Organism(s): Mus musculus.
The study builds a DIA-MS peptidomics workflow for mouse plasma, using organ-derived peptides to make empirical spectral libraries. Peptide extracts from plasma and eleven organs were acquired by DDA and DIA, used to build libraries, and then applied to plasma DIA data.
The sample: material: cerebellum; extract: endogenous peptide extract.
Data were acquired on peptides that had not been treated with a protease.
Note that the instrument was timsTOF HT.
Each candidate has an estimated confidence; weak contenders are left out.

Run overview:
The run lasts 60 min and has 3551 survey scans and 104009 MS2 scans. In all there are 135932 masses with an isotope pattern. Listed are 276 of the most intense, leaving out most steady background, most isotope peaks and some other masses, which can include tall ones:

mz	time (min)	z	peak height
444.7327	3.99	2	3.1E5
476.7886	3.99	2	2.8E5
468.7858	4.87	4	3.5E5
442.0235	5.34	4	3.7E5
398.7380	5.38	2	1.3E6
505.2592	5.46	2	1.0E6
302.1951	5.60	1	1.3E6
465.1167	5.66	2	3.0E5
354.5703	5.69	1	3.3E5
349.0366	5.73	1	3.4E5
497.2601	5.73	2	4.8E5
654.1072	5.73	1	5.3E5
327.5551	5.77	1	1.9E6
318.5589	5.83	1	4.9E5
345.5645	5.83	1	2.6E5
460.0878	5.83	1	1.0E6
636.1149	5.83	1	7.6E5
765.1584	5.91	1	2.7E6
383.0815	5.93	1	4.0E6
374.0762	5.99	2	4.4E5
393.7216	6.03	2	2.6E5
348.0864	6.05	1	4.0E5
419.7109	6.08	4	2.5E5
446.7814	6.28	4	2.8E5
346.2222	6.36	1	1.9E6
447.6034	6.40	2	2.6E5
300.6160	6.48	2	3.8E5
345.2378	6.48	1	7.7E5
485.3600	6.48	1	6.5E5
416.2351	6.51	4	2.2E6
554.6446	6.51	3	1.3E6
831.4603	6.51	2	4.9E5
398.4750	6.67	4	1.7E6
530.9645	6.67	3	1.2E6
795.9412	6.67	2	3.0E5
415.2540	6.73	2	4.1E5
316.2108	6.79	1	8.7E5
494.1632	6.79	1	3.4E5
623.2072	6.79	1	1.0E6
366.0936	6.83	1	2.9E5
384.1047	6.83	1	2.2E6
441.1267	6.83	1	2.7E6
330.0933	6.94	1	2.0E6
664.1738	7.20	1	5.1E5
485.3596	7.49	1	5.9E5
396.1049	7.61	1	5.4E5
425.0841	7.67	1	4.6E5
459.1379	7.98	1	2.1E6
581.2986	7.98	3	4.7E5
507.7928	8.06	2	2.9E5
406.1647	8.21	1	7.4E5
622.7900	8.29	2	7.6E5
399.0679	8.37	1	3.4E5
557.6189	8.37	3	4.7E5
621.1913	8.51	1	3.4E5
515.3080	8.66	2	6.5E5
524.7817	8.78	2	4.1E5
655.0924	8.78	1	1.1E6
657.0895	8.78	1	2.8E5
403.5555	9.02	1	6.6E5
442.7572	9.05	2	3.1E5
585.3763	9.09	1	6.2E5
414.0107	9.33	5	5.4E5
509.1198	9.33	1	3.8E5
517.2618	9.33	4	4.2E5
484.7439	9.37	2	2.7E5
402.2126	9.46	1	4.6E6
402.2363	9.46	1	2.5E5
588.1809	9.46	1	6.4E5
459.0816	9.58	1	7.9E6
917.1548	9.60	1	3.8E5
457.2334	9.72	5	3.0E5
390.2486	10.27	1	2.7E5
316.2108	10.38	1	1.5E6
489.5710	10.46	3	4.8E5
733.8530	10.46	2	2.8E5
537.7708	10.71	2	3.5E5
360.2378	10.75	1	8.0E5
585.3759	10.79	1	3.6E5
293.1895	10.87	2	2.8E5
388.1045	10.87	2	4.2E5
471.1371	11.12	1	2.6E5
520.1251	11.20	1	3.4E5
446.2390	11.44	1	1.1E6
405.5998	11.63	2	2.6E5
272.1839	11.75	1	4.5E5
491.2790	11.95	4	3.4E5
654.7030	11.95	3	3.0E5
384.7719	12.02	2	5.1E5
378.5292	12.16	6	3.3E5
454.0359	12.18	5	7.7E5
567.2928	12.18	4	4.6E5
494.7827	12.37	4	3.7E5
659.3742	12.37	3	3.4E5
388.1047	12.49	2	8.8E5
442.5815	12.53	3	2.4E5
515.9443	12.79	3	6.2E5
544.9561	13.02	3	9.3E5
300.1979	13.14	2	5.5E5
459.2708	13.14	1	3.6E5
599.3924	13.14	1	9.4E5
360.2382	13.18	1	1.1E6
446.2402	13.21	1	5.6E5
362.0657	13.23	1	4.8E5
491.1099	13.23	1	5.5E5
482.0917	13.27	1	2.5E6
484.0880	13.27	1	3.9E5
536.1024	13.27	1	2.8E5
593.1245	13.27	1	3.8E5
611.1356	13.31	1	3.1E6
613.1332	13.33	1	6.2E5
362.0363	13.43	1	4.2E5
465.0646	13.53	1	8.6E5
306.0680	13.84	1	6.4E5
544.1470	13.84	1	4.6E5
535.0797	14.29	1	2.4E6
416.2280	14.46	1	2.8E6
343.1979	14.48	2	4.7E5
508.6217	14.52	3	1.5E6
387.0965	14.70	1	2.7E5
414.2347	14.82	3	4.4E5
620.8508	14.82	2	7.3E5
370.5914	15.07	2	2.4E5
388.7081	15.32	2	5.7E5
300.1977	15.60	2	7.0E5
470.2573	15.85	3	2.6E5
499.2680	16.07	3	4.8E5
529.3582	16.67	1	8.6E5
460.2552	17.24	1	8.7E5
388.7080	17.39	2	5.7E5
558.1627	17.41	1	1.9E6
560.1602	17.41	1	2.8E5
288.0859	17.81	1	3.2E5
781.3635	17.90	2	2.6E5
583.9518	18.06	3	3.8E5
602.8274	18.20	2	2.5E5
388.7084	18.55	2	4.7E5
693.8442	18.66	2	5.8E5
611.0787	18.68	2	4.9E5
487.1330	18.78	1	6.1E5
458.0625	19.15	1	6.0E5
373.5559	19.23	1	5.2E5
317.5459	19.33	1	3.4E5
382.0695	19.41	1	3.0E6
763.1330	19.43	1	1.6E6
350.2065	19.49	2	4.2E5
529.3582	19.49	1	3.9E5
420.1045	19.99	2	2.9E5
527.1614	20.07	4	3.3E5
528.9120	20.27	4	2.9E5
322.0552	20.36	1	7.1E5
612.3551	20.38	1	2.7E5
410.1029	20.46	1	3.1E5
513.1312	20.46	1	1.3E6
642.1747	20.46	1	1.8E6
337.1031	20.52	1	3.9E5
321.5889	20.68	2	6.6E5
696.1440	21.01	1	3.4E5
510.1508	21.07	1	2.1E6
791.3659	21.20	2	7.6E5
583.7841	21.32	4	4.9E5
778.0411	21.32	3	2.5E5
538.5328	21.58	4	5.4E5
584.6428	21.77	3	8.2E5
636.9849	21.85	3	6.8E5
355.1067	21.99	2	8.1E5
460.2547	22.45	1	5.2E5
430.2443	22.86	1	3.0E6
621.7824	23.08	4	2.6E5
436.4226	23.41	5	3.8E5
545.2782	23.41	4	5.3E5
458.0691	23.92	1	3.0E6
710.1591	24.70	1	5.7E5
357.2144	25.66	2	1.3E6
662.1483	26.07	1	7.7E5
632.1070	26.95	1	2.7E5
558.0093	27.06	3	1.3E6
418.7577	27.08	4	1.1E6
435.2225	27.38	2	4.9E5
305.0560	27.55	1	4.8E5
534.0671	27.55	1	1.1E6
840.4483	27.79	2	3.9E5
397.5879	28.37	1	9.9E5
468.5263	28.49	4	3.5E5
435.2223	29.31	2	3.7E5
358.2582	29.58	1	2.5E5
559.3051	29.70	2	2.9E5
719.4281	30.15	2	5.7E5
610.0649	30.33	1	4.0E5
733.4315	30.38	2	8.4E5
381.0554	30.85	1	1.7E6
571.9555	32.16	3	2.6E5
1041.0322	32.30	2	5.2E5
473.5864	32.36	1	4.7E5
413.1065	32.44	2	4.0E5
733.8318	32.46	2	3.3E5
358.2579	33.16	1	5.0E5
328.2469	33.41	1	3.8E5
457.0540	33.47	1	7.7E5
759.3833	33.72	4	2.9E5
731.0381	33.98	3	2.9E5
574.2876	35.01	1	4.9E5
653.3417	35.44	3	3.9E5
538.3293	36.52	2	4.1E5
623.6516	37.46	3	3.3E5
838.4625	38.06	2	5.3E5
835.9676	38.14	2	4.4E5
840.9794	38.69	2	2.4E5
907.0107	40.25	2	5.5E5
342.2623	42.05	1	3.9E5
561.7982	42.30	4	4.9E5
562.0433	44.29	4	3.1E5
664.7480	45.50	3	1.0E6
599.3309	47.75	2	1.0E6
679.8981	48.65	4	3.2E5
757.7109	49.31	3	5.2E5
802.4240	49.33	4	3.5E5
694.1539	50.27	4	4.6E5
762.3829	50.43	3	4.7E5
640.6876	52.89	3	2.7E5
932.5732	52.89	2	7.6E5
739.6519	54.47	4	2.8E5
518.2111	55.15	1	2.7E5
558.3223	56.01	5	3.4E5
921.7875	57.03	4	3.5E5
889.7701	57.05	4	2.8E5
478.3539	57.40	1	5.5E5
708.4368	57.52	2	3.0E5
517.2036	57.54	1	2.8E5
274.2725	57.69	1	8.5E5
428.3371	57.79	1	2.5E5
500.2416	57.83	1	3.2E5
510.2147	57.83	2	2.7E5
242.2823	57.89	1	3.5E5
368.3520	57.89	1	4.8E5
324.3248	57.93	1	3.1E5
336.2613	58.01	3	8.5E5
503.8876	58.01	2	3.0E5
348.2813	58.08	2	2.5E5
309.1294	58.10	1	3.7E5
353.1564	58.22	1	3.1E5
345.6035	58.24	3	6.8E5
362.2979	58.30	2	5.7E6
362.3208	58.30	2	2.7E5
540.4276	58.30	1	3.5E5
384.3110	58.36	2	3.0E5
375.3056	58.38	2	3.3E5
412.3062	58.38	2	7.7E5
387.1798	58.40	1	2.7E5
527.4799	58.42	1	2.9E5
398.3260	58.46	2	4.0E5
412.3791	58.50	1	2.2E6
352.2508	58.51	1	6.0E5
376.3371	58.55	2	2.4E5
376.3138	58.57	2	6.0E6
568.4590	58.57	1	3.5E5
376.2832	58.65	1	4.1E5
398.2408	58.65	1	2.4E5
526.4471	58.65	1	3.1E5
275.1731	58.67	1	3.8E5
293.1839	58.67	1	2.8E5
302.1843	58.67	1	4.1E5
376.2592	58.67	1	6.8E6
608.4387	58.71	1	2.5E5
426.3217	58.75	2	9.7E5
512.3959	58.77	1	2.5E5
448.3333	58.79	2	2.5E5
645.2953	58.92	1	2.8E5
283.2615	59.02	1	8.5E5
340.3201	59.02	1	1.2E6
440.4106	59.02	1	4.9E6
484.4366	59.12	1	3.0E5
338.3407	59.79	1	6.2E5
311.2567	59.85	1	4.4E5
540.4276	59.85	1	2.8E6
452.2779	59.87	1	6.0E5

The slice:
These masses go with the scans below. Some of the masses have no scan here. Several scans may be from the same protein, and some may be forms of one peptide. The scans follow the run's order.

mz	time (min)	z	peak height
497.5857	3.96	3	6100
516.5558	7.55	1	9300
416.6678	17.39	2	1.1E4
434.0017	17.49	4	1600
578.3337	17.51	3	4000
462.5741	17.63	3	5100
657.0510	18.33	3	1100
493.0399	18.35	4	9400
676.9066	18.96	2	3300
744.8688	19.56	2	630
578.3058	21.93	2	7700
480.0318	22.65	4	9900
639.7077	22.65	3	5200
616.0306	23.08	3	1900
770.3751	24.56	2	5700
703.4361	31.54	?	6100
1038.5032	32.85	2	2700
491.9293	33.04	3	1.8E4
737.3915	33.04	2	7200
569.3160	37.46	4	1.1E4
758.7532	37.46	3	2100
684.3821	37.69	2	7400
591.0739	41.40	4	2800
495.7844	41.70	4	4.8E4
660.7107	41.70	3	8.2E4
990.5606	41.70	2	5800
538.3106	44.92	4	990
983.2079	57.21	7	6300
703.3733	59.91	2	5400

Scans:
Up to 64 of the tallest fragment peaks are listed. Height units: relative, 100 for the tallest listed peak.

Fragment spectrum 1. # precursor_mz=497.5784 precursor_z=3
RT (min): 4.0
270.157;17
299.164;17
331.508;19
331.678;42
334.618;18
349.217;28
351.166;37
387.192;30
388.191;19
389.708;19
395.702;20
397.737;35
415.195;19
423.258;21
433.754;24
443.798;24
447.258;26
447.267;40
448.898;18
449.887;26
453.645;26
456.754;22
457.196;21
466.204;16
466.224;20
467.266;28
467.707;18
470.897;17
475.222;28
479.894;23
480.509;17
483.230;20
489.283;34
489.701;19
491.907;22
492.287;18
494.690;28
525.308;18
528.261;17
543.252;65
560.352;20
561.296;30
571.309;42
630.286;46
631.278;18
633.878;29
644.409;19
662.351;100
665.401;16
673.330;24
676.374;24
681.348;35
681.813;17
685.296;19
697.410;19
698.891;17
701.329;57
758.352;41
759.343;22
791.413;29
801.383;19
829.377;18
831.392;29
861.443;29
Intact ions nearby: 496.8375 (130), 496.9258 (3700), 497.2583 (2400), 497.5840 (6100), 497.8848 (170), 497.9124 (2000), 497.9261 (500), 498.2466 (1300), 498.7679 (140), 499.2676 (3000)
Peak annotations:
| m/z | ion |
|---|---|
| 331.68 | y6++ |
| 351.17 | b6++ |
| 387.19 | a3 |
| 395.70 | y8++ |
| 415.20 | b3 |
| 447.26 | y4 |
| 457.20 | b9-NH3++ |
| 466.22 | y10-NH3++ |
| 491.91 | parent-NH3+++ |
| 543.25 | b4 |
| 561.30 | y5 |
| 630.29 | b5 |
| 662.35 | y6 |
| 673.33 | a6 |
| 681.35 | y13++ |
| 701.33 | b6 |
| 758.35 | b7 |
| 801.38 | a8 |
| 829.38 | b8 |
| 861.44 | y9 |
Plausible peptides:
1. [+42.0106]-SERQSAGATNGKDK, 0.99

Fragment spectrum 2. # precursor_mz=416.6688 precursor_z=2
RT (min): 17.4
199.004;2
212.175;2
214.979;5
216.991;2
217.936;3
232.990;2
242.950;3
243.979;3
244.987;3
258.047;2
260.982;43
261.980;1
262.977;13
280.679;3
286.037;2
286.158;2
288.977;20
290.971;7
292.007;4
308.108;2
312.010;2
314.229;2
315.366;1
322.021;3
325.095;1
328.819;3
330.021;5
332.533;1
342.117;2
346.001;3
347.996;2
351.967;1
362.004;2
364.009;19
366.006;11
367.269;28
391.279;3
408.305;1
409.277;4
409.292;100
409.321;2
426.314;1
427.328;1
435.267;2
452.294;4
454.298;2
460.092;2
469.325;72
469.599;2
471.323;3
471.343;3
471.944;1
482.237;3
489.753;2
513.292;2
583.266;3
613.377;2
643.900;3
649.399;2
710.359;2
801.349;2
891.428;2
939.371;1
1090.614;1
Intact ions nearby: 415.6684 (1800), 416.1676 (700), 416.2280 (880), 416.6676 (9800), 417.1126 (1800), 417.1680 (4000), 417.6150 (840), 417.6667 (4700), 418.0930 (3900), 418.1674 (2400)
Peak annotations: none made
Plausible peptides: no reliable match

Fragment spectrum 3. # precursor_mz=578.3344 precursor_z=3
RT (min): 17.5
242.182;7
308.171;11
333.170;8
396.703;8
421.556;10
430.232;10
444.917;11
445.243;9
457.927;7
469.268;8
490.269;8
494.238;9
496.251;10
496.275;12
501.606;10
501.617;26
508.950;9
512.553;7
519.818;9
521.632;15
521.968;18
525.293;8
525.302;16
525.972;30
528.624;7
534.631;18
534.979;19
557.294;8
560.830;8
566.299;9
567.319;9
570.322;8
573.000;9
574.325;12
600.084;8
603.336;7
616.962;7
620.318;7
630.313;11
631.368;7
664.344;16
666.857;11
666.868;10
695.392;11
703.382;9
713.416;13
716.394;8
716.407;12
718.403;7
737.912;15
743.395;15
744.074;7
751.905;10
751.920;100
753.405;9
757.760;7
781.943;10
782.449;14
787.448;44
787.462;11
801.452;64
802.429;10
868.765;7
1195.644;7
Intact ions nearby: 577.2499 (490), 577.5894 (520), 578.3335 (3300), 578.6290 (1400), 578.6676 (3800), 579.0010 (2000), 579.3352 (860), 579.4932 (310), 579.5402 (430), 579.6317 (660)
Peak annotations:
| m/z | ion |
|---|---|
| 308.17 | b3 |
| 396.70 | b7++ |
| 494.24 | internal-HEQV |
| 496.28 | b9++ |
| 521.63 | y14+++ |
| 521.97 | y14+++ iso1 |
| 574.33 | b10++ |
| 664.34 | b6 |
| 713.42 | y13++ |
| 743.40 | b14-NH3++ |
| 751.92 | b14++ |
| 781.94 | y14++ |
| 782.45 | y14++ iso1 |
| 801.45 | b15++ |
Plausible peptides:
1. GIHEQVQKARLQGGVL, 0.99

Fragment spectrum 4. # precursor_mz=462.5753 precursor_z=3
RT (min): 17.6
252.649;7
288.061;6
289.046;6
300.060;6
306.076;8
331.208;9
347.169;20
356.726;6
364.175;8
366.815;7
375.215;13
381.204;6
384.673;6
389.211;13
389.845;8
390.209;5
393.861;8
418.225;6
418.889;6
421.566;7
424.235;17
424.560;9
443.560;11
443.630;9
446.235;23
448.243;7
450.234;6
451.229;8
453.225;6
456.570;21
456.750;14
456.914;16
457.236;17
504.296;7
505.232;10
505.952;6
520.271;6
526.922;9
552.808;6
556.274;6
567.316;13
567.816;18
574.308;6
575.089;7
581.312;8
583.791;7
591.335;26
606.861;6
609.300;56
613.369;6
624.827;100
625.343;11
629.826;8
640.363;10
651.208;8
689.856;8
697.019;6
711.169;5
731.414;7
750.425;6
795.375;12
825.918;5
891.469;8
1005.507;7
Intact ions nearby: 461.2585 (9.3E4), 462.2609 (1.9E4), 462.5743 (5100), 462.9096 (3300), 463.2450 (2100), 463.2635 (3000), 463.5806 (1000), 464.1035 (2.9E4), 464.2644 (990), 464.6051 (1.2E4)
Peak annotations:
| m/z | ion |
|---|---|
| 347.17 | y3 |
| 364.18 | b3-NH3 |
| 381.20 | b3 |
| 389.21 | b6++ |
| 446.24 | y4 |
| 456.57 | parent-H2O+++ |
| 520.27 | b8++ |
| 574.31 | b5-NH3 |
| 581.31 | y9++ |
| 591.34 | b5 |
| 609.30 | y5 |
| 624.83 | y10++ |
| 795.38 | y6 |
| 1005.51 | y8 |
Plausible peptides:
1. HSRPIWYVGRD, 0.99

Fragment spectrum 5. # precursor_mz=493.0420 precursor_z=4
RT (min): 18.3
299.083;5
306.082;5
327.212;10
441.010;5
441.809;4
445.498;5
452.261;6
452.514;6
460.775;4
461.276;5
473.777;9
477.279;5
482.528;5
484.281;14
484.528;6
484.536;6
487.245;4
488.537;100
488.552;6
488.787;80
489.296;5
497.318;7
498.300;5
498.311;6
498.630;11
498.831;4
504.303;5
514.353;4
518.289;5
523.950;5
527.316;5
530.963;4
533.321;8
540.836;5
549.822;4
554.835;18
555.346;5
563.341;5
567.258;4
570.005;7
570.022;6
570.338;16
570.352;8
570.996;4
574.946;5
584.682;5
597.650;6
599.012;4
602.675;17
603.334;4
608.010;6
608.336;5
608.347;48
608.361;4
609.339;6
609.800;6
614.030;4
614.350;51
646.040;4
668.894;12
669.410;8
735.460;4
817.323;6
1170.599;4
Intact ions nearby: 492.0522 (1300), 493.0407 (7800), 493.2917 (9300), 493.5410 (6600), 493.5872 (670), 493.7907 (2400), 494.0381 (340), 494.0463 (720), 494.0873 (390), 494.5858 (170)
Peak annotations:
| m/z | ion |
|---|---|
| 327.21 | b5++ |
| 488.54 | parent-H2O++++ |
| 488.79 | parent-NH3++++ |
| 489.30 | b8-NH3++ |
| 497.32 | b4 |
| 498.30 | b12+++ |
| 527.32 | b13+++ |
| 554.84 | b9++ |
| 570.01 | b14+++ |
| 608.35 | b15+++ |
| 609.34 | y10++ |
| 668.89 | b11++ |
| 735.46 | b6-NH3 |
Plausible peptides:
1. IRLNRVLENLDRSKDK, 0.95

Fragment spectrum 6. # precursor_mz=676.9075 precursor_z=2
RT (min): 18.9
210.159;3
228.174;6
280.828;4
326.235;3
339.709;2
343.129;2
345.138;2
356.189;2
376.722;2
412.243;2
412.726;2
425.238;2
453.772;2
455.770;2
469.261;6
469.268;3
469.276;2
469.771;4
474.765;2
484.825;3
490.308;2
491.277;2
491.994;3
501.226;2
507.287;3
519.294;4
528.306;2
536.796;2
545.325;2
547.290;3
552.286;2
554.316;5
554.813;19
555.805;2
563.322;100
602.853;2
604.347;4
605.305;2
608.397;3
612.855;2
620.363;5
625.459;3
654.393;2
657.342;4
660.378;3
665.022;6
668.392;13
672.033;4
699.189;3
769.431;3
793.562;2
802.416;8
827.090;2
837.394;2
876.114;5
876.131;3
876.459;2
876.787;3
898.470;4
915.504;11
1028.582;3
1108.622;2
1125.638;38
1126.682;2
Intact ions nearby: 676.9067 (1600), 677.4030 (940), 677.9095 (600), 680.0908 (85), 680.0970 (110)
Peak annotations:
| m/z | ion |
|---|---|
| 210.16 | b2-H2O |
| 228.17 | b2 |
| 490.31 | b9++ |
| 501.23 | y6-NH3 |
| 554.32 | y11-H2O++ |
| 554.81 | y11-NH3++ |
| 563.32 | y11++ |
| 602.85 | b12-NH3++ |
| 604.35 | y12-NH3++ |
| 612.86 | y12++ |
| 657.34 | y7-NH3 |
| 668.39 | parent-NH3++ |
| 802.42 | y8 |
| 898.47 | y9-NH3 |
| 915.50 | y9 |
| 1028.58 | y10 |
| 1108.62 | y11-NH3 |
| 1125.64 | y11 |
Plausible peptides:
1. KVPLIQRGSANGL, 0.95

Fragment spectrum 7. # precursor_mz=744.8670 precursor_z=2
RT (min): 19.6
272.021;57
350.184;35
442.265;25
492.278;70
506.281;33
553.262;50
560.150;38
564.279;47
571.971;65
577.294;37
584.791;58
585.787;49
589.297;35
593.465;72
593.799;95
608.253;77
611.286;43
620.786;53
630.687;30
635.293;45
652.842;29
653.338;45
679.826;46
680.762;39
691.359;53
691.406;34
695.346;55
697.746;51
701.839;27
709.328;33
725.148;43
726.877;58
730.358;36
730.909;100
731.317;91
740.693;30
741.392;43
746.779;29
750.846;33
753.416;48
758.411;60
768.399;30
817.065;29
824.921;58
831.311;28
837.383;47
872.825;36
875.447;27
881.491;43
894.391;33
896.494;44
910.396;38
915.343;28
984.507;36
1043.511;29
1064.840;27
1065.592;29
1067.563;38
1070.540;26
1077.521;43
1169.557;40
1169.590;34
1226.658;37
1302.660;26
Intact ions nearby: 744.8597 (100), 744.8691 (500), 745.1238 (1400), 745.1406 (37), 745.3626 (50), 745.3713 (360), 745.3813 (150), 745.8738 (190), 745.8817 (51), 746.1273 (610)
Peak annotations:
| m/z | ion |
|---|---|
| 608.25 | y6 |
| 768.40 | b7 |
| 881.49 | b8 |
| 1169.59 | b11 |
| 1302.66 | y12 |
Plausible peptides:
1. ADPRLTNLSSNSDV, 0.70

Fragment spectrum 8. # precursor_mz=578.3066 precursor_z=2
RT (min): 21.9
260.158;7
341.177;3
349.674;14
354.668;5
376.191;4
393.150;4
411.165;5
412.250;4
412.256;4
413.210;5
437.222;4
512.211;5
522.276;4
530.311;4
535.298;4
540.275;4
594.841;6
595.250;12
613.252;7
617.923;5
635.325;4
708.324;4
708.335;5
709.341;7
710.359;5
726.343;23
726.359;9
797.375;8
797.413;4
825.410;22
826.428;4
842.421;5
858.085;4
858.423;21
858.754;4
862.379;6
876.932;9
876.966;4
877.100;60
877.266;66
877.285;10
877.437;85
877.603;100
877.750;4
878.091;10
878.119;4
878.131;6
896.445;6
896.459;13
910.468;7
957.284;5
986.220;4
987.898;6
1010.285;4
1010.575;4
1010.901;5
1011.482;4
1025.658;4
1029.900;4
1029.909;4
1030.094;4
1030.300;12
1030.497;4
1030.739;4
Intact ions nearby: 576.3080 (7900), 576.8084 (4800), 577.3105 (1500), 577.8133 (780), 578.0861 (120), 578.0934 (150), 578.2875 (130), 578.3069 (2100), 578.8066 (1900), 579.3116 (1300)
Peak annotations:
| m/z | ion |
|---|---|
| 260.16 | y2 |
| 354.67 | b7-H2O++ |
| 393.15 | b4-H2O |
| 411.17 | b4 |
| 412.26 | y4-H2O |
| 413.21 | b8++ |
| 512.21 | b5 |
| 595.25 | b6-H2O |
| 613.25 | b6 |
| 708.34 | b7-H2O |
| 726.34 | b7 |
| 797.41 | a8 |
| 825.41 | b8 |
| 896.45 | b9 |
Plausible peptides:
1. SAHDTTLVALQ, 0.99

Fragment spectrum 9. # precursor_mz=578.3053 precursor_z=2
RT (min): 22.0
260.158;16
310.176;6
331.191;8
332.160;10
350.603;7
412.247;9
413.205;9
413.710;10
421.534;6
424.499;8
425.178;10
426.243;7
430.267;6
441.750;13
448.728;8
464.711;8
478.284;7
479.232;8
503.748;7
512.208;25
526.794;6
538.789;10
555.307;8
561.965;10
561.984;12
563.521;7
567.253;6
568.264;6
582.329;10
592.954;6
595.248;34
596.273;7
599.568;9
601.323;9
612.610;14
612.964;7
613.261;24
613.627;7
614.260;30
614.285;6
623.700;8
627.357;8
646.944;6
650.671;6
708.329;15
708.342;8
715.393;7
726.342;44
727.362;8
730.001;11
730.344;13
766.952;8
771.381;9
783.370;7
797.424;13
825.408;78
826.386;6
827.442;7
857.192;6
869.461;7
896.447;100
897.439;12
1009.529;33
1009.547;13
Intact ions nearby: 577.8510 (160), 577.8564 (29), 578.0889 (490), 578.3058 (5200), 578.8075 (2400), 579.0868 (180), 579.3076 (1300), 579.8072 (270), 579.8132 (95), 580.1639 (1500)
The same precursor as scan 8 and at about the same time. The peaks in common include that scan's b5, b6, b7, b8, b8++, b9 and y2.
Peak annotations:
| m/z | ion |
|---|---|
| 260.16 | y2 |
| 413.21 | b8++ |
| 425.18 | internal-AHDT |
| 430.27 | y4 |
| 448.73 | b9++ |
| 512.21 | b5 |
| 595.25 | b6-H2O |
| 613.26 | b6 |
| 708.33 | b7-H2O |
| 726.34 | b7 |
| 825.41 | b8 |
| 896.45 | b9 |
| 1009.53 | b10 |
Plausible peptides:
1. SAHDTTLVALQ, 0.99

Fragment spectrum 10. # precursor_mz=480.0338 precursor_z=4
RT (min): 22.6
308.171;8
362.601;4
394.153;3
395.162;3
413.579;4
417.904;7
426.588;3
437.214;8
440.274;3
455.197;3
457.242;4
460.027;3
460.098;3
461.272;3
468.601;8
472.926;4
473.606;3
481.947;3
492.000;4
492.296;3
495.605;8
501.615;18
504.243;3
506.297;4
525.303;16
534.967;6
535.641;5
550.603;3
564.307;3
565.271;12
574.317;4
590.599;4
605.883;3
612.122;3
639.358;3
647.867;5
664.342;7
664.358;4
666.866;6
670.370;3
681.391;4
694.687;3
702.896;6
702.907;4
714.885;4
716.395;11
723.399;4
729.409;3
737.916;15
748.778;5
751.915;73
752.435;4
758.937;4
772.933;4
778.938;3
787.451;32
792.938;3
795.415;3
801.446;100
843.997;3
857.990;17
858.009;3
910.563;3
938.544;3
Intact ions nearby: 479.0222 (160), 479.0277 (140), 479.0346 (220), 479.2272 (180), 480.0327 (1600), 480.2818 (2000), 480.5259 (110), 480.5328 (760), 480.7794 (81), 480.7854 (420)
Compared with scan 3, this peptide measures about 184.12 Da heavier. The peaks in common include that scan's b3, b6, b10++, b14++ and b15++.
Peak annotations:
| m/z | ion |
|---|---|
| 308.17 | b3 |
| 437.21 | b4 |
| 501.62 | b14+++ |
| 565.27 | b5 |
| 574.32 | b10++ |
| 664.34 | b6 |
| 714.89 | b13-NH3++ |
| 723.40 | b13++ |
| 751.92 | b14++ |
| 792.94 | b15-NH3++ |
| 801.45 | b15++ |
| 857.99 | b16++ |
Plausible peptides:
1. GIHEQVQKARLQGGVLLA, 0.99

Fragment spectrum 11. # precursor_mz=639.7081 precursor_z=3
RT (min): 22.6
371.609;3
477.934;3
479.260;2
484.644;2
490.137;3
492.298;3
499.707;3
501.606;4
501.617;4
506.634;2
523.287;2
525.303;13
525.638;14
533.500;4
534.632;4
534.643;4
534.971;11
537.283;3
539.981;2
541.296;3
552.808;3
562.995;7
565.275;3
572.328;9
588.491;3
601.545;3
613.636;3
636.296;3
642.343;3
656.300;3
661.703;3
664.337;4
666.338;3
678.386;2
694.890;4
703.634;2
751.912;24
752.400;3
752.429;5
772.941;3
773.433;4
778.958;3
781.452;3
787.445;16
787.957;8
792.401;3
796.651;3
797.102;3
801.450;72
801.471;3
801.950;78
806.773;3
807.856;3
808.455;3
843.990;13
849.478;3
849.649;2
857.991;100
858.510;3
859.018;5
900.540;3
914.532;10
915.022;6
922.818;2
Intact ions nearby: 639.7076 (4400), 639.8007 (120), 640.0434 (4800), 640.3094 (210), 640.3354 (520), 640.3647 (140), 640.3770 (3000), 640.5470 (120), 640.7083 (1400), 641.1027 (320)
The same neutral mass as scan 10, in a different charge state and at about the same time. The peaks in common include that scan's b5, b6, b14++, b15++ and b16++.
Peak annotations:
| m/z | ion |
|---|---|
| 565.28 | b5 |
| 664.34 | b6 |
| 694.89 | b12++ |
| 751.91 | b14++ |
| 792.40 | b7 |
| 801.45 | b15++ |
| 801.95 | b15++ iso1 |
| 849.48 | b16-NH3++ |
| 857.99 | b16++ |
| 914.53 | b17++ |
Plausible peptides:
1. GIHEQVQKARLQGGVLLA, 0.90

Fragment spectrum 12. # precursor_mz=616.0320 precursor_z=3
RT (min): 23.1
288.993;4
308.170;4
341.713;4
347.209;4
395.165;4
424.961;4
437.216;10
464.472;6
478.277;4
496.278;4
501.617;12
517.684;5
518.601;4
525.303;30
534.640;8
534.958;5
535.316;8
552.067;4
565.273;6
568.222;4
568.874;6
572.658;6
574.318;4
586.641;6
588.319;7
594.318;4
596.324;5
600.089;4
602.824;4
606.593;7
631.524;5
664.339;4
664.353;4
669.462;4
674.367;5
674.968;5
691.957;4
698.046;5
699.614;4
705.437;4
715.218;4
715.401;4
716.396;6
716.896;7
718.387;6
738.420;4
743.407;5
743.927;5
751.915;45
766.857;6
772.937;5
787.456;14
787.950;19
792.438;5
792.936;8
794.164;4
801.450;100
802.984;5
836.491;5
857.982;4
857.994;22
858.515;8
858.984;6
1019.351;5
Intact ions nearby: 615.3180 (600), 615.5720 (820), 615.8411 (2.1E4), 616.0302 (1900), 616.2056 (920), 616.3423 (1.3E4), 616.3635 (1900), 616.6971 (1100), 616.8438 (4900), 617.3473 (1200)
Compared with scan 11, this peptide measures about 71.03 Da lighter. Shared peaks include that scan's b5, b6, b14++, b15++ and b16++.
Peak annotations:
| m/z | ion |
|---|---|
| 308.17 | b3 |
| 437.22 | b4 |
| 496.28 | b9++ |
| 565.27 | b5 |
| 574.32 | b10++ |
| 664.34 | b6 |
| 705.44 | y13++ |
| 743.41 | b14-NH3++ |
| 751.92 | b14++ |
| 792.44 | b15-H2O++ |
| 792.94 | b15-NH3++ |
| 801.45 | b15++ |
| 857.99 | b16++ |
Plausible peptides:
1. GIHEQVQKARLQGGVLL, 0.99

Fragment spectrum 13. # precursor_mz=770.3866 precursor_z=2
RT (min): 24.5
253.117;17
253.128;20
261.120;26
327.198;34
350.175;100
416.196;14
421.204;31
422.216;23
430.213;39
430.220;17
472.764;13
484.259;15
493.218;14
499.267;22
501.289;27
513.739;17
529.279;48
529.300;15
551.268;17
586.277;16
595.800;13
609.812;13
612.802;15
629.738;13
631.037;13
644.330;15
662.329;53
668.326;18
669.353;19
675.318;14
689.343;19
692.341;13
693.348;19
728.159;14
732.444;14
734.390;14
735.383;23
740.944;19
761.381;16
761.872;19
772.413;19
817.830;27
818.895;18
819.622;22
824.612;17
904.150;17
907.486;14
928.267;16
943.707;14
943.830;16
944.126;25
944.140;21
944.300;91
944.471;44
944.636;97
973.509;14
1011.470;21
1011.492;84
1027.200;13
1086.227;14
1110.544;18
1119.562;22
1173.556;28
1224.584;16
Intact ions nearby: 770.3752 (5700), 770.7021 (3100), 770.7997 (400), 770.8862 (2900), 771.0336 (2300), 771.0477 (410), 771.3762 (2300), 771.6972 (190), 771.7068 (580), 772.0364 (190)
Peak annotations:
| m/z | ion |
|---|---|
| 253.12 | y2 |
| 350.18 | y3 |
| 416.20 | y8-NH3++ |
| 421.20 | y4 |
| 430.21 | b4 |
| 529.28 | b5 |
| 551.27 | b10-H2O++ |
| 595.80 | b11++ |
| 612.80 | y11++ |
| 644.33 | b12++ |
| 669.35 | y12++ |
| 675.32 | b6-NH3 |
| 692.34 | b6 |
| 734.39 | y7 |
| 761.38 | parent-H2O++ |
| 761.87 | parent-NH3++ |
| 973.51 | b9-H2O |
| 1011.49 | y9 |
| 1110.54 | y10 |
| 1119.56 | b10 |
| 1173.56 | b11-NH3 |
| 1224.58 | y11 |
Plausible peptides:
1. MALNVYNGKQAPYA, 0.99

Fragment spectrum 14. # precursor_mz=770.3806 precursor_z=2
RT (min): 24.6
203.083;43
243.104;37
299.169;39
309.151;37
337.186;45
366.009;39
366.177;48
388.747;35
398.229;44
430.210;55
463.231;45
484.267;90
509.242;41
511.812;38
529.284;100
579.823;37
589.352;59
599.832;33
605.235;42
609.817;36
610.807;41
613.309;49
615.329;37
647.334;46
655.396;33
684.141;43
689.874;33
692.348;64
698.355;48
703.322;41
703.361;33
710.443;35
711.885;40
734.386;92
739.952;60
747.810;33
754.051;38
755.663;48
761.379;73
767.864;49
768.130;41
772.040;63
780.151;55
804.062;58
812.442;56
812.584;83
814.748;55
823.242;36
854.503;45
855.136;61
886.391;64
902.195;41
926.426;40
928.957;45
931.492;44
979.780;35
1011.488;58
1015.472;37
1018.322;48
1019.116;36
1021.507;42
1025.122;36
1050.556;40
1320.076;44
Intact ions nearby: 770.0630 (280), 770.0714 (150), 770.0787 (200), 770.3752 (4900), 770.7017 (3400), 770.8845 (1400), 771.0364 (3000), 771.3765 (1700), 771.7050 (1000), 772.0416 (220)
The same precursor as scan 13 and at about the same time. Shared peaks include that scan's b4, b5, b6, y7 and y9.
Peak annotations:
| m/z | ion |
|---|---|
| 203.08 | b2 |
| 430.21 | b4 |
| 529.28 | b5 |
| 692.35 | b6 |
| 734.39 | y7 |
| 761.38 | parent-H2O++ |
| 1011.49 | y9 |
Plausible peptides:
1. MALNVYNGKQAPYA, 0.90

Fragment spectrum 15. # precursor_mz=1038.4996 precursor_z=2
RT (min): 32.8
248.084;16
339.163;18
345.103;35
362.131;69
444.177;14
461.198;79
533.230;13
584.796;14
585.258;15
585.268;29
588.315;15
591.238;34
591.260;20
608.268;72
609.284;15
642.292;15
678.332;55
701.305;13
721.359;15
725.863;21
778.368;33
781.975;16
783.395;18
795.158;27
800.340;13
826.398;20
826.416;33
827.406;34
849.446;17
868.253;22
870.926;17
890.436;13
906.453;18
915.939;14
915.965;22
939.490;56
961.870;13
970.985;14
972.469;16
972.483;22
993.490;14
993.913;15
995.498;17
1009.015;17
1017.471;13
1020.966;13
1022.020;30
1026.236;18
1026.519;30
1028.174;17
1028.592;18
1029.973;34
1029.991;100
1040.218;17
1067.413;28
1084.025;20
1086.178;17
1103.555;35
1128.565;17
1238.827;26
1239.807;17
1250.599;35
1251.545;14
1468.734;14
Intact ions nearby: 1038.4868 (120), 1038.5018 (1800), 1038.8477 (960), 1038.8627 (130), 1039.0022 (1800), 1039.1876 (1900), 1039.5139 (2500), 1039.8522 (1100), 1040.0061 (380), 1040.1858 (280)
Peak annotations:
| m/z | ion |
|---|---|
| 248.08 | y2 |
| 345.10 | y3-NH3 |
| 362.13 | y3 |
| 444.18 | y4-NH3 |
| 461.20 | y4 |
| 585.26 | b5 |
| 591.24 | y5-NH3 |
| 608.27 | y5 |
| 678.33 | b13++ |
| 721.36 | y6 |
| 725.86 | b14-H2O++ |
| 778.37 | y7 |
| 826.40 | b7 |
| 906.45 | b17-NH3++ |
| 939.49 | b8 |
| 1026.52 | b9 |
| 1029.99 | parent-NH3++ |
| 1250.60 | y12 |
| 1468.73 | b14 |
Plausible peptides:
1. RPDSELQLSTGNGLFVNND, 0.99

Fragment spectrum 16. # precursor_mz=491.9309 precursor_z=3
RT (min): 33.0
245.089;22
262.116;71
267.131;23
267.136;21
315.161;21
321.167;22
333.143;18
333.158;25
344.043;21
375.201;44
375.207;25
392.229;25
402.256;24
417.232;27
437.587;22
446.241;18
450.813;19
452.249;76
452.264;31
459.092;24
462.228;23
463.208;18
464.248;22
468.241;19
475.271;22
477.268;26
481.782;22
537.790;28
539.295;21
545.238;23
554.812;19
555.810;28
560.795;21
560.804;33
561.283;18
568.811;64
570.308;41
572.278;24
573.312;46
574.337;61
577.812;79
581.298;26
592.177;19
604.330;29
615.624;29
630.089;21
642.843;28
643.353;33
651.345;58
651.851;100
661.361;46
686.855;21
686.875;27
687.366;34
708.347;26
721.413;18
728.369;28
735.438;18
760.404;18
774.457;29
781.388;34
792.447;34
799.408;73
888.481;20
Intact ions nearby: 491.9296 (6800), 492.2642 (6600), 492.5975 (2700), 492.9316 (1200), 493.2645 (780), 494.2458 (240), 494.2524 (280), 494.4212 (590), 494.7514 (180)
Peak annotations:
| m/z | ion |
|---|---|
| 267.14 | y2 |
| 333.16 | internal-AFN |
| 375.21 | internal-FNL |
| 446.24 | internal-AFNL |
| 452.25 | y4 |
| 464.25 | y8++ |
| 568.81 | y10-H2O++ |
| 577.81 | y10++ |
| 581.30 | y5 |
| 604.33 | b11++ |
| 642.84 | y11-NH3++ |
| 651.35 | y11++ |
| 686.88 | y12++ |
| 728.37 | y6 |
| 781.39 | y7-H2O |
| 799.41 | y7 |
Plausible peptides:
1. TAFNLKAFEGKTF, 0.99

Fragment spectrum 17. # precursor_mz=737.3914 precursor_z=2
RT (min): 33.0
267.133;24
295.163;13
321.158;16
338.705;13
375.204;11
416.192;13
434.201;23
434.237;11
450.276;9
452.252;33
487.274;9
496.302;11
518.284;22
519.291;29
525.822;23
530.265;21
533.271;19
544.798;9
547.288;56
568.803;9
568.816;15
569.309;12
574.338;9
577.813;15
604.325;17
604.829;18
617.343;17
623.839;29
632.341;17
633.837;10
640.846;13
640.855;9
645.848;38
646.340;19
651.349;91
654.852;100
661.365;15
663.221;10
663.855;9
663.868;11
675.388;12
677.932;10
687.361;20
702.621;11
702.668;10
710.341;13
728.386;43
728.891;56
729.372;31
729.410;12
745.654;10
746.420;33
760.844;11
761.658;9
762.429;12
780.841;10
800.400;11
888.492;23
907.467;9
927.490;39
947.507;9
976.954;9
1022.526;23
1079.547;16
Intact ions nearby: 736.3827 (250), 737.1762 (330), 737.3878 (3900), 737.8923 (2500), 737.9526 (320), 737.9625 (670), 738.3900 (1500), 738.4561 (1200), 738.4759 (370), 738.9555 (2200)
Same neutral mass as scan 16, in a different charge state and at about the same time. The peaks in common include that scan's b11++, y2, y4, y10++ and y11++.
Peak annotations:
| m/z | ion |
|---|---|
| 267.13 | y2 |
| 375.20 | internal-FNL |
| 416.19 | b4-H2O |
| 434.20 | b4 |
| 434.24 | y4-H2O |
| 452.25 | y4 |
| 519.29 | a5 |
| 530.27 | b5-NH3 |
| 547.29 | b5 |
| 568.80 | y10-H2O++ |
| 569.31 | y10-NH3++ |
| 577.81 | y10++ |
| 604.33 | b11++ |
| 604.83 | b11++ iso1 |
| 645.85 | b12-H2O++ |
| 646.34 | b12-NH3++ |
| 651.35 | y11++ |
| 654.85 | b12++ |
| 675.39 | b6 |
| 710.34 | y6-H2O |
| 728.39 | parent-H2O++ |
| 728.89 | parent-H2O++ iso1 |
| 746.42 | b7 |
| 927.49 | y8 |
| 1022.53 | b9 |
| 1079.55 | b10 |
Plausible peptides:
1. TAFNLKAFEGKTF, 0.99

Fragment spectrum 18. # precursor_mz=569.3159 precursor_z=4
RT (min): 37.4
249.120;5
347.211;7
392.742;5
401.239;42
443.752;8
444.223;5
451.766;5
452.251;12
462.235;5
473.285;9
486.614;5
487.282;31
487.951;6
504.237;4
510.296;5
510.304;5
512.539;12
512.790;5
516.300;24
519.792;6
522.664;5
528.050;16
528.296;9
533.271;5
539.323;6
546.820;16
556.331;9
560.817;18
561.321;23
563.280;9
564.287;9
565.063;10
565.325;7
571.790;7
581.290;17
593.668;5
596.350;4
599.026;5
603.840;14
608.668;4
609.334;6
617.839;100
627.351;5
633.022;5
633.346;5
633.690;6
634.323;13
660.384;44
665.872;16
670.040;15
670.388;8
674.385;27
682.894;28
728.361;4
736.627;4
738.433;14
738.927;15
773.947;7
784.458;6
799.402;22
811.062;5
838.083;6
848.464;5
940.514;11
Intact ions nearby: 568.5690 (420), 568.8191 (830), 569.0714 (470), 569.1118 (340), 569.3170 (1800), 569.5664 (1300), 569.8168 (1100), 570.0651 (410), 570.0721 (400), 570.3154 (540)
Compared with scan 16, the neutral mass is about 800.46 Da heavier. Shared peaks include scan 16's y4, y5, y6 and y7.
Peak annotations:
| m/z | ion |
|---|---|
| 249.12 | y2-H2O |
| 347.21 | internal-KAF |
| 401.24 | b6++ |
| 451.77 | b7++ |
| 452.25 | y4 |
| 462.24 | internal-FEGK |
| 487.28 | b8++ |
| 516.30 | b13+++ |
| 556.33 | b4-NH3 |
| 560.82 | b9++ |
| 561.32 | b9++ iso1 |
| 563.28 | y5-H2O |
| 565.06 | parent-NH3++++ |
| 565.33 | b14+++ |
| 581.29 | y5 |
| 609.33 | b10-NH3++ |
| 617.84 | b10++ |
| 627.35 | b16+++ |
| 665.87 | b11-NH3++ |
| 670.04 | b17+++ |
| 674.39 | b11++ |
| 728.36 | y6 |
| 738.43 | b12++ |
| 773.95 | b13++ |
| 784.46 | b6-NH3 |
| 799.40 | y7 |
| 940.51 | b16++ |
Plausible peptides:
1. LRRFLDTAFNLKAFEGKTF, 0.99

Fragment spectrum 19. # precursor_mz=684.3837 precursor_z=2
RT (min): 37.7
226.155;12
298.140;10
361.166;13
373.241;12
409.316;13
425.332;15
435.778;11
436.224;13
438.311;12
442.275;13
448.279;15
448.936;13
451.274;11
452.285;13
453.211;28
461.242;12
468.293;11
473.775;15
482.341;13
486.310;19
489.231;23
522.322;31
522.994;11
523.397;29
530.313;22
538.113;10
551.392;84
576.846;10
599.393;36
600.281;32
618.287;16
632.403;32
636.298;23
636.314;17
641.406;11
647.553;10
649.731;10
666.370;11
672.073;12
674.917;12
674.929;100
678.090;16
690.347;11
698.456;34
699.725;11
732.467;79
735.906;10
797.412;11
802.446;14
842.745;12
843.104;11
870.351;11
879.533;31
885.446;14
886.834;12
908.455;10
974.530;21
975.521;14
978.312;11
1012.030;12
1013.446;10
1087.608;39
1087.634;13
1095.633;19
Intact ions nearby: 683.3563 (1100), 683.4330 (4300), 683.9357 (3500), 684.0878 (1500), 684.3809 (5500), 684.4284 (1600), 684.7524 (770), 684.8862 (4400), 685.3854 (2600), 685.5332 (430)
Peak annotations:
| m/z | ion |
|---|---|
| 489.23 | b5 |
| 618.29 | b6-H2O |
| 636.30 | b6 |
| 732.47 | y6 |
| 879.53 | y7 |
| 974.53 | b9 |
| 1087.61 | b10 |
Plausible peptides:
1. ATTSQFPKLLVY, 0.90

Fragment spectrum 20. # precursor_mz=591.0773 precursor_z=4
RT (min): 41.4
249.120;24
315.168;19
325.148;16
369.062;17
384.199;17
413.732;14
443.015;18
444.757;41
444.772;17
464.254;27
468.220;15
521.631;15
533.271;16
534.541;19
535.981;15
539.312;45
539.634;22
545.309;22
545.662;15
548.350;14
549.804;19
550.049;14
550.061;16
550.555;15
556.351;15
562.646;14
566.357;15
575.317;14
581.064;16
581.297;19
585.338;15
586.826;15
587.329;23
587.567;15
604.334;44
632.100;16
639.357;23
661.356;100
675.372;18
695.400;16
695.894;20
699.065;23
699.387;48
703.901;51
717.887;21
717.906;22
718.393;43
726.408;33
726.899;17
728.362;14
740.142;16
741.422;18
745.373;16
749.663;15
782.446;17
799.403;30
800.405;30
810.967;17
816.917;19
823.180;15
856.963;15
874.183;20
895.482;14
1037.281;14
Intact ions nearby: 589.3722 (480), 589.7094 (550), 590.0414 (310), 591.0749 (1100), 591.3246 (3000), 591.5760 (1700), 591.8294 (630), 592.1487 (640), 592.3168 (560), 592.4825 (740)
Against scan 18, the neutral mass is about 87.05 Da heavier. The peaks in common include scan 18's y5, y6 and y7. Shifted by that mass, divided by the ion's charge: that scan's b6++ to 444.76 (b7++ here), b9++ to 604.33 (b10++ here), b10++ to 661.36 (b11++ here), b11++ to 717.91 (b12++ here), b13+++ to 545.31 (b14+++ here).
Peak annotations:
| m/z | ion |
|---|---|
| 249.12 | y2-H2O |
| 315.17 | internal-EGK |
| 444.76 | b7++ |
| 464.25 | y8++ |
| 521.63 | b13+++ |
| 545.31 | b14+++ |
| 581.30 | y5 |
| 586.83 | parent-NH3++++ |
| 604.33 | b10++ |
| 661.36 | b11++ |
| 699.07 | b18+++ |
| 717.91 | b12++ |
| 728.36 | y6 |
| 799.40 | y7 |
| 800.41 | y7 iso1 |
Plausible peptides:
1. SLRRFLDTAFNLKAFEGKTF, 0.90

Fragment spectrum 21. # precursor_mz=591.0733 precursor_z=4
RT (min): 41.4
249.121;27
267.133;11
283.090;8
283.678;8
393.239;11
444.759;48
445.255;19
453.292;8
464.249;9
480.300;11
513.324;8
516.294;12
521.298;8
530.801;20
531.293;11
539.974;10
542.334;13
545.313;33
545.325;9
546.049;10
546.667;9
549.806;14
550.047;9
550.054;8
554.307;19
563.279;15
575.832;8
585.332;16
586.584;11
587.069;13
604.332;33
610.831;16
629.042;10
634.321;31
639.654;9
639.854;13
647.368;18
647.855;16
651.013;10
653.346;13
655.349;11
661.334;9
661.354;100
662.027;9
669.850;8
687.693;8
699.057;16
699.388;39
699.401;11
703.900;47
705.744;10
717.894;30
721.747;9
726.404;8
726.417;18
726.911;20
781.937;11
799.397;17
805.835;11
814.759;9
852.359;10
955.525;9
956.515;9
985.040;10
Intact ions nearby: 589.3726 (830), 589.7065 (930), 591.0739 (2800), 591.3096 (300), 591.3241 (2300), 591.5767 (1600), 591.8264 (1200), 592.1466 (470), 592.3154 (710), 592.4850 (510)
Same precursor as scan 20 and at about the same time. Shared peaks include scan 20's b7++, b10++, b11++, b12++, b14+++, b18+++, y7 and y8++.
Peak annotations:
| m/z | ion |
|---|---|
| 249.12 | y2-H2O |
| 267.13 | y2 |
| 444.76 | b7++ |
| 464.25 | y8++ |
| 513.32 | b4 |
| 530.80 | b9++ |
| 545.31 | b14+++ |
| 563.28 | y5-H2O |
| 604.33 | b10++ |
| 661.35 | b11++ |
| 699.06 | b18+++ |
| 699.39 | b18+++ iso1 |
| 717.89 | b12++ |
| 781.94 | b13++ |
| 799.40 | y7 |
| 955.53 | b16++ |
Plausible peptides:
1. SLRRFLDTAFNLKAFEGKTF, 0.99

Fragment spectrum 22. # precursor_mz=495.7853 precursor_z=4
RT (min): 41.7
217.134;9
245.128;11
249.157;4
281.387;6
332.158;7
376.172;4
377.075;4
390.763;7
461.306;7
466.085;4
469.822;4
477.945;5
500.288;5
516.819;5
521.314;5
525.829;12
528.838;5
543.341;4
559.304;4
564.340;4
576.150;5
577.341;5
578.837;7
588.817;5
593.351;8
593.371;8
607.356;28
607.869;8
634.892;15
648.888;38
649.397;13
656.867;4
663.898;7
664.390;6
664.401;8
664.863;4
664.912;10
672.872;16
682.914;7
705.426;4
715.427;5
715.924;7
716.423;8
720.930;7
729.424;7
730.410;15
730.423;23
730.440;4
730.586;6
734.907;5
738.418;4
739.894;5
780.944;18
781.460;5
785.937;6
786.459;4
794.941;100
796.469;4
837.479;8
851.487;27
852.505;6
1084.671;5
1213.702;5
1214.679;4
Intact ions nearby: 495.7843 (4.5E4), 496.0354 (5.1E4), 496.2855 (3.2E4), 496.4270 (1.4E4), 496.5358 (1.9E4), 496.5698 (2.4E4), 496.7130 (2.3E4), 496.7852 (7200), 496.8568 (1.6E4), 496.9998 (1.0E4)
Peak annotations:
| m/z | ion |
|---|---|
| 217.13 | a2 |
| 245.13 | b2 |
| 376.17 | b3 |
| 500.29 | b8++ |
| 648.89 | b11++ |
| 729.42 | b6 |
| 730.42 | b12++ |
| 785.94 | b13-H2O++ |
| 794.94 | b13++ |
| 851.49 | b14++ |
Plausible peptides:
1. MLMPKKNRIAIYELLF, 0.99

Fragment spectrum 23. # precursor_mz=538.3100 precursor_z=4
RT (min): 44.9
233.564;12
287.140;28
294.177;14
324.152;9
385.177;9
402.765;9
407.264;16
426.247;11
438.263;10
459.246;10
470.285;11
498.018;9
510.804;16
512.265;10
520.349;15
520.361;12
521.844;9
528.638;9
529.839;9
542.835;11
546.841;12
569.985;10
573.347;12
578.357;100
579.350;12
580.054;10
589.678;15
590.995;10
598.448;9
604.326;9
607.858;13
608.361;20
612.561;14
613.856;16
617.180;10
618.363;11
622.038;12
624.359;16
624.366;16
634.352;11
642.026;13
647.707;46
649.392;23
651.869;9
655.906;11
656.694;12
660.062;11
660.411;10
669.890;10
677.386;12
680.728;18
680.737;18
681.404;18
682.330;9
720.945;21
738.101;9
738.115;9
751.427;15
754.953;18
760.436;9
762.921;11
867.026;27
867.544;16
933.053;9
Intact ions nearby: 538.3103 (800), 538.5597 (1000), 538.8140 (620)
Peak annotations:
| m/z | ion |
|---|---|
| 287.14 | b2 |
| 294.18 | y2 |
| 407.26 | y3 |
| 520.35 | y4 |
| 578.36 | y14+++ |
| 622.04 | y15+++ |
| 649.39 | y5 |
| 669.89 | b11++ |
| 681.40 | y11-H2O++ |
| 751.43 | b12++ |
| 867.03 | y14++ |
Plausible peptides:
1. [+42.0106]-MLMPKKNRIAIYELLFK, 0.90

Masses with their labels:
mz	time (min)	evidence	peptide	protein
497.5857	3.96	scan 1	[+42.0106]-SERQSAGATNGKDK	Pcp4
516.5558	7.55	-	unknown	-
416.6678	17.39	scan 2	unknown	-
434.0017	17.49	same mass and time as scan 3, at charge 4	GIHEQVQKARLQGGVL	Acp2
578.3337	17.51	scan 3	GIHEQVQKARLQGGVL	Acp2
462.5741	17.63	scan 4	HSRPIWYVGRD	Ogdhl
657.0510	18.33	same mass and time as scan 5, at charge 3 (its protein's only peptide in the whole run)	IRLNRVLENLDRSKDK	Bri3bp (rests on one peptide)
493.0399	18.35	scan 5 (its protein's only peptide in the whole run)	IRLNRVLENLDRSKDK	Bri3bp (rests on one peptide)
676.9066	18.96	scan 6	KVPLIQRGSANGL	Grk2
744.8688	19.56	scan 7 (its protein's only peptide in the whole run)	ADPRLTNLSSNSDV (uncertain)	Tpbg, if the peptide is right (rests on one peptide)
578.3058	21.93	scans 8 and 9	SAHDTTLVALQ	Acp2
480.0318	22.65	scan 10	GIHEQVQKARLQGGVLLA	Acp2
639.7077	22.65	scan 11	GIHEQVQKARLQGGVLLA	Acp2
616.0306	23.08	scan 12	GIHEQVQKARLQGGVLL	Acp2
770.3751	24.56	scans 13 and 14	MALNVYNGKQAPYA	Acp2
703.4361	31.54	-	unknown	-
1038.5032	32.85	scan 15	RPDSELQLSTGNGLFVNND	Serpina1e (or a close relative)
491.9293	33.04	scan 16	TAFNLKAFEGKTF	Ogdhl
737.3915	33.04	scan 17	TAFNLKAFEGKTF	Ogdhl
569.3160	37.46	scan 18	LRRFLDTAFNLKAFEGKTF	Ogdhl
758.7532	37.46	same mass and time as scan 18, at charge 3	LRRFLDTAFNLKAFEGKTF	Ogdhl
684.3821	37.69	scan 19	ATTSQFPKLLVY	Acp2
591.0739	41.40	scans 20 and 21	SLRRFLDTAFNLKAFEGKTF	Ogdhl
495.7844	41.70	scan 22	MLMPKKNRIAIYELLF	Rps10
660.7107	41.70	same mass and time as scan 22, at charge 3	MLMPKKNRIAIYELLF	Rps10
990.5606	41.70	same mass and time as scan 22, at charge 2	MLMPKKNRIAIYELLF	Rps10
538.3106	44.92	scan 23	[+42.0106]-MLMPKKNRIAIYELLFK	Rps10
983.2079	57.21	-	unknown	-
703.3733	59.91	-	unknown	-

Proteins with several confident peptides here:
- Scans 3, 8, 9, 10, 11, 12, 13, 14 and 19: 6 peptides of Lysosomal acid phosphatase (Acp2, P24638). These scans cover residues 245-262 and 272-308 of its 423 residues.
- Scans 4, 16, 17, 18, 20 and 21: 4 peptides of 2-oxoglutarate dehydrogenase-like, mitochondrial (Ogdhl, E9Q7L0). These scans cover residues 984-994 and 1010-1029 of its 1029 residues.
- Scans 22 and 23: 2 peptides of Small ribosomal subunit protein eS10 (Rps10, P63325). These scans cover residues 1-17 of its 165 residues.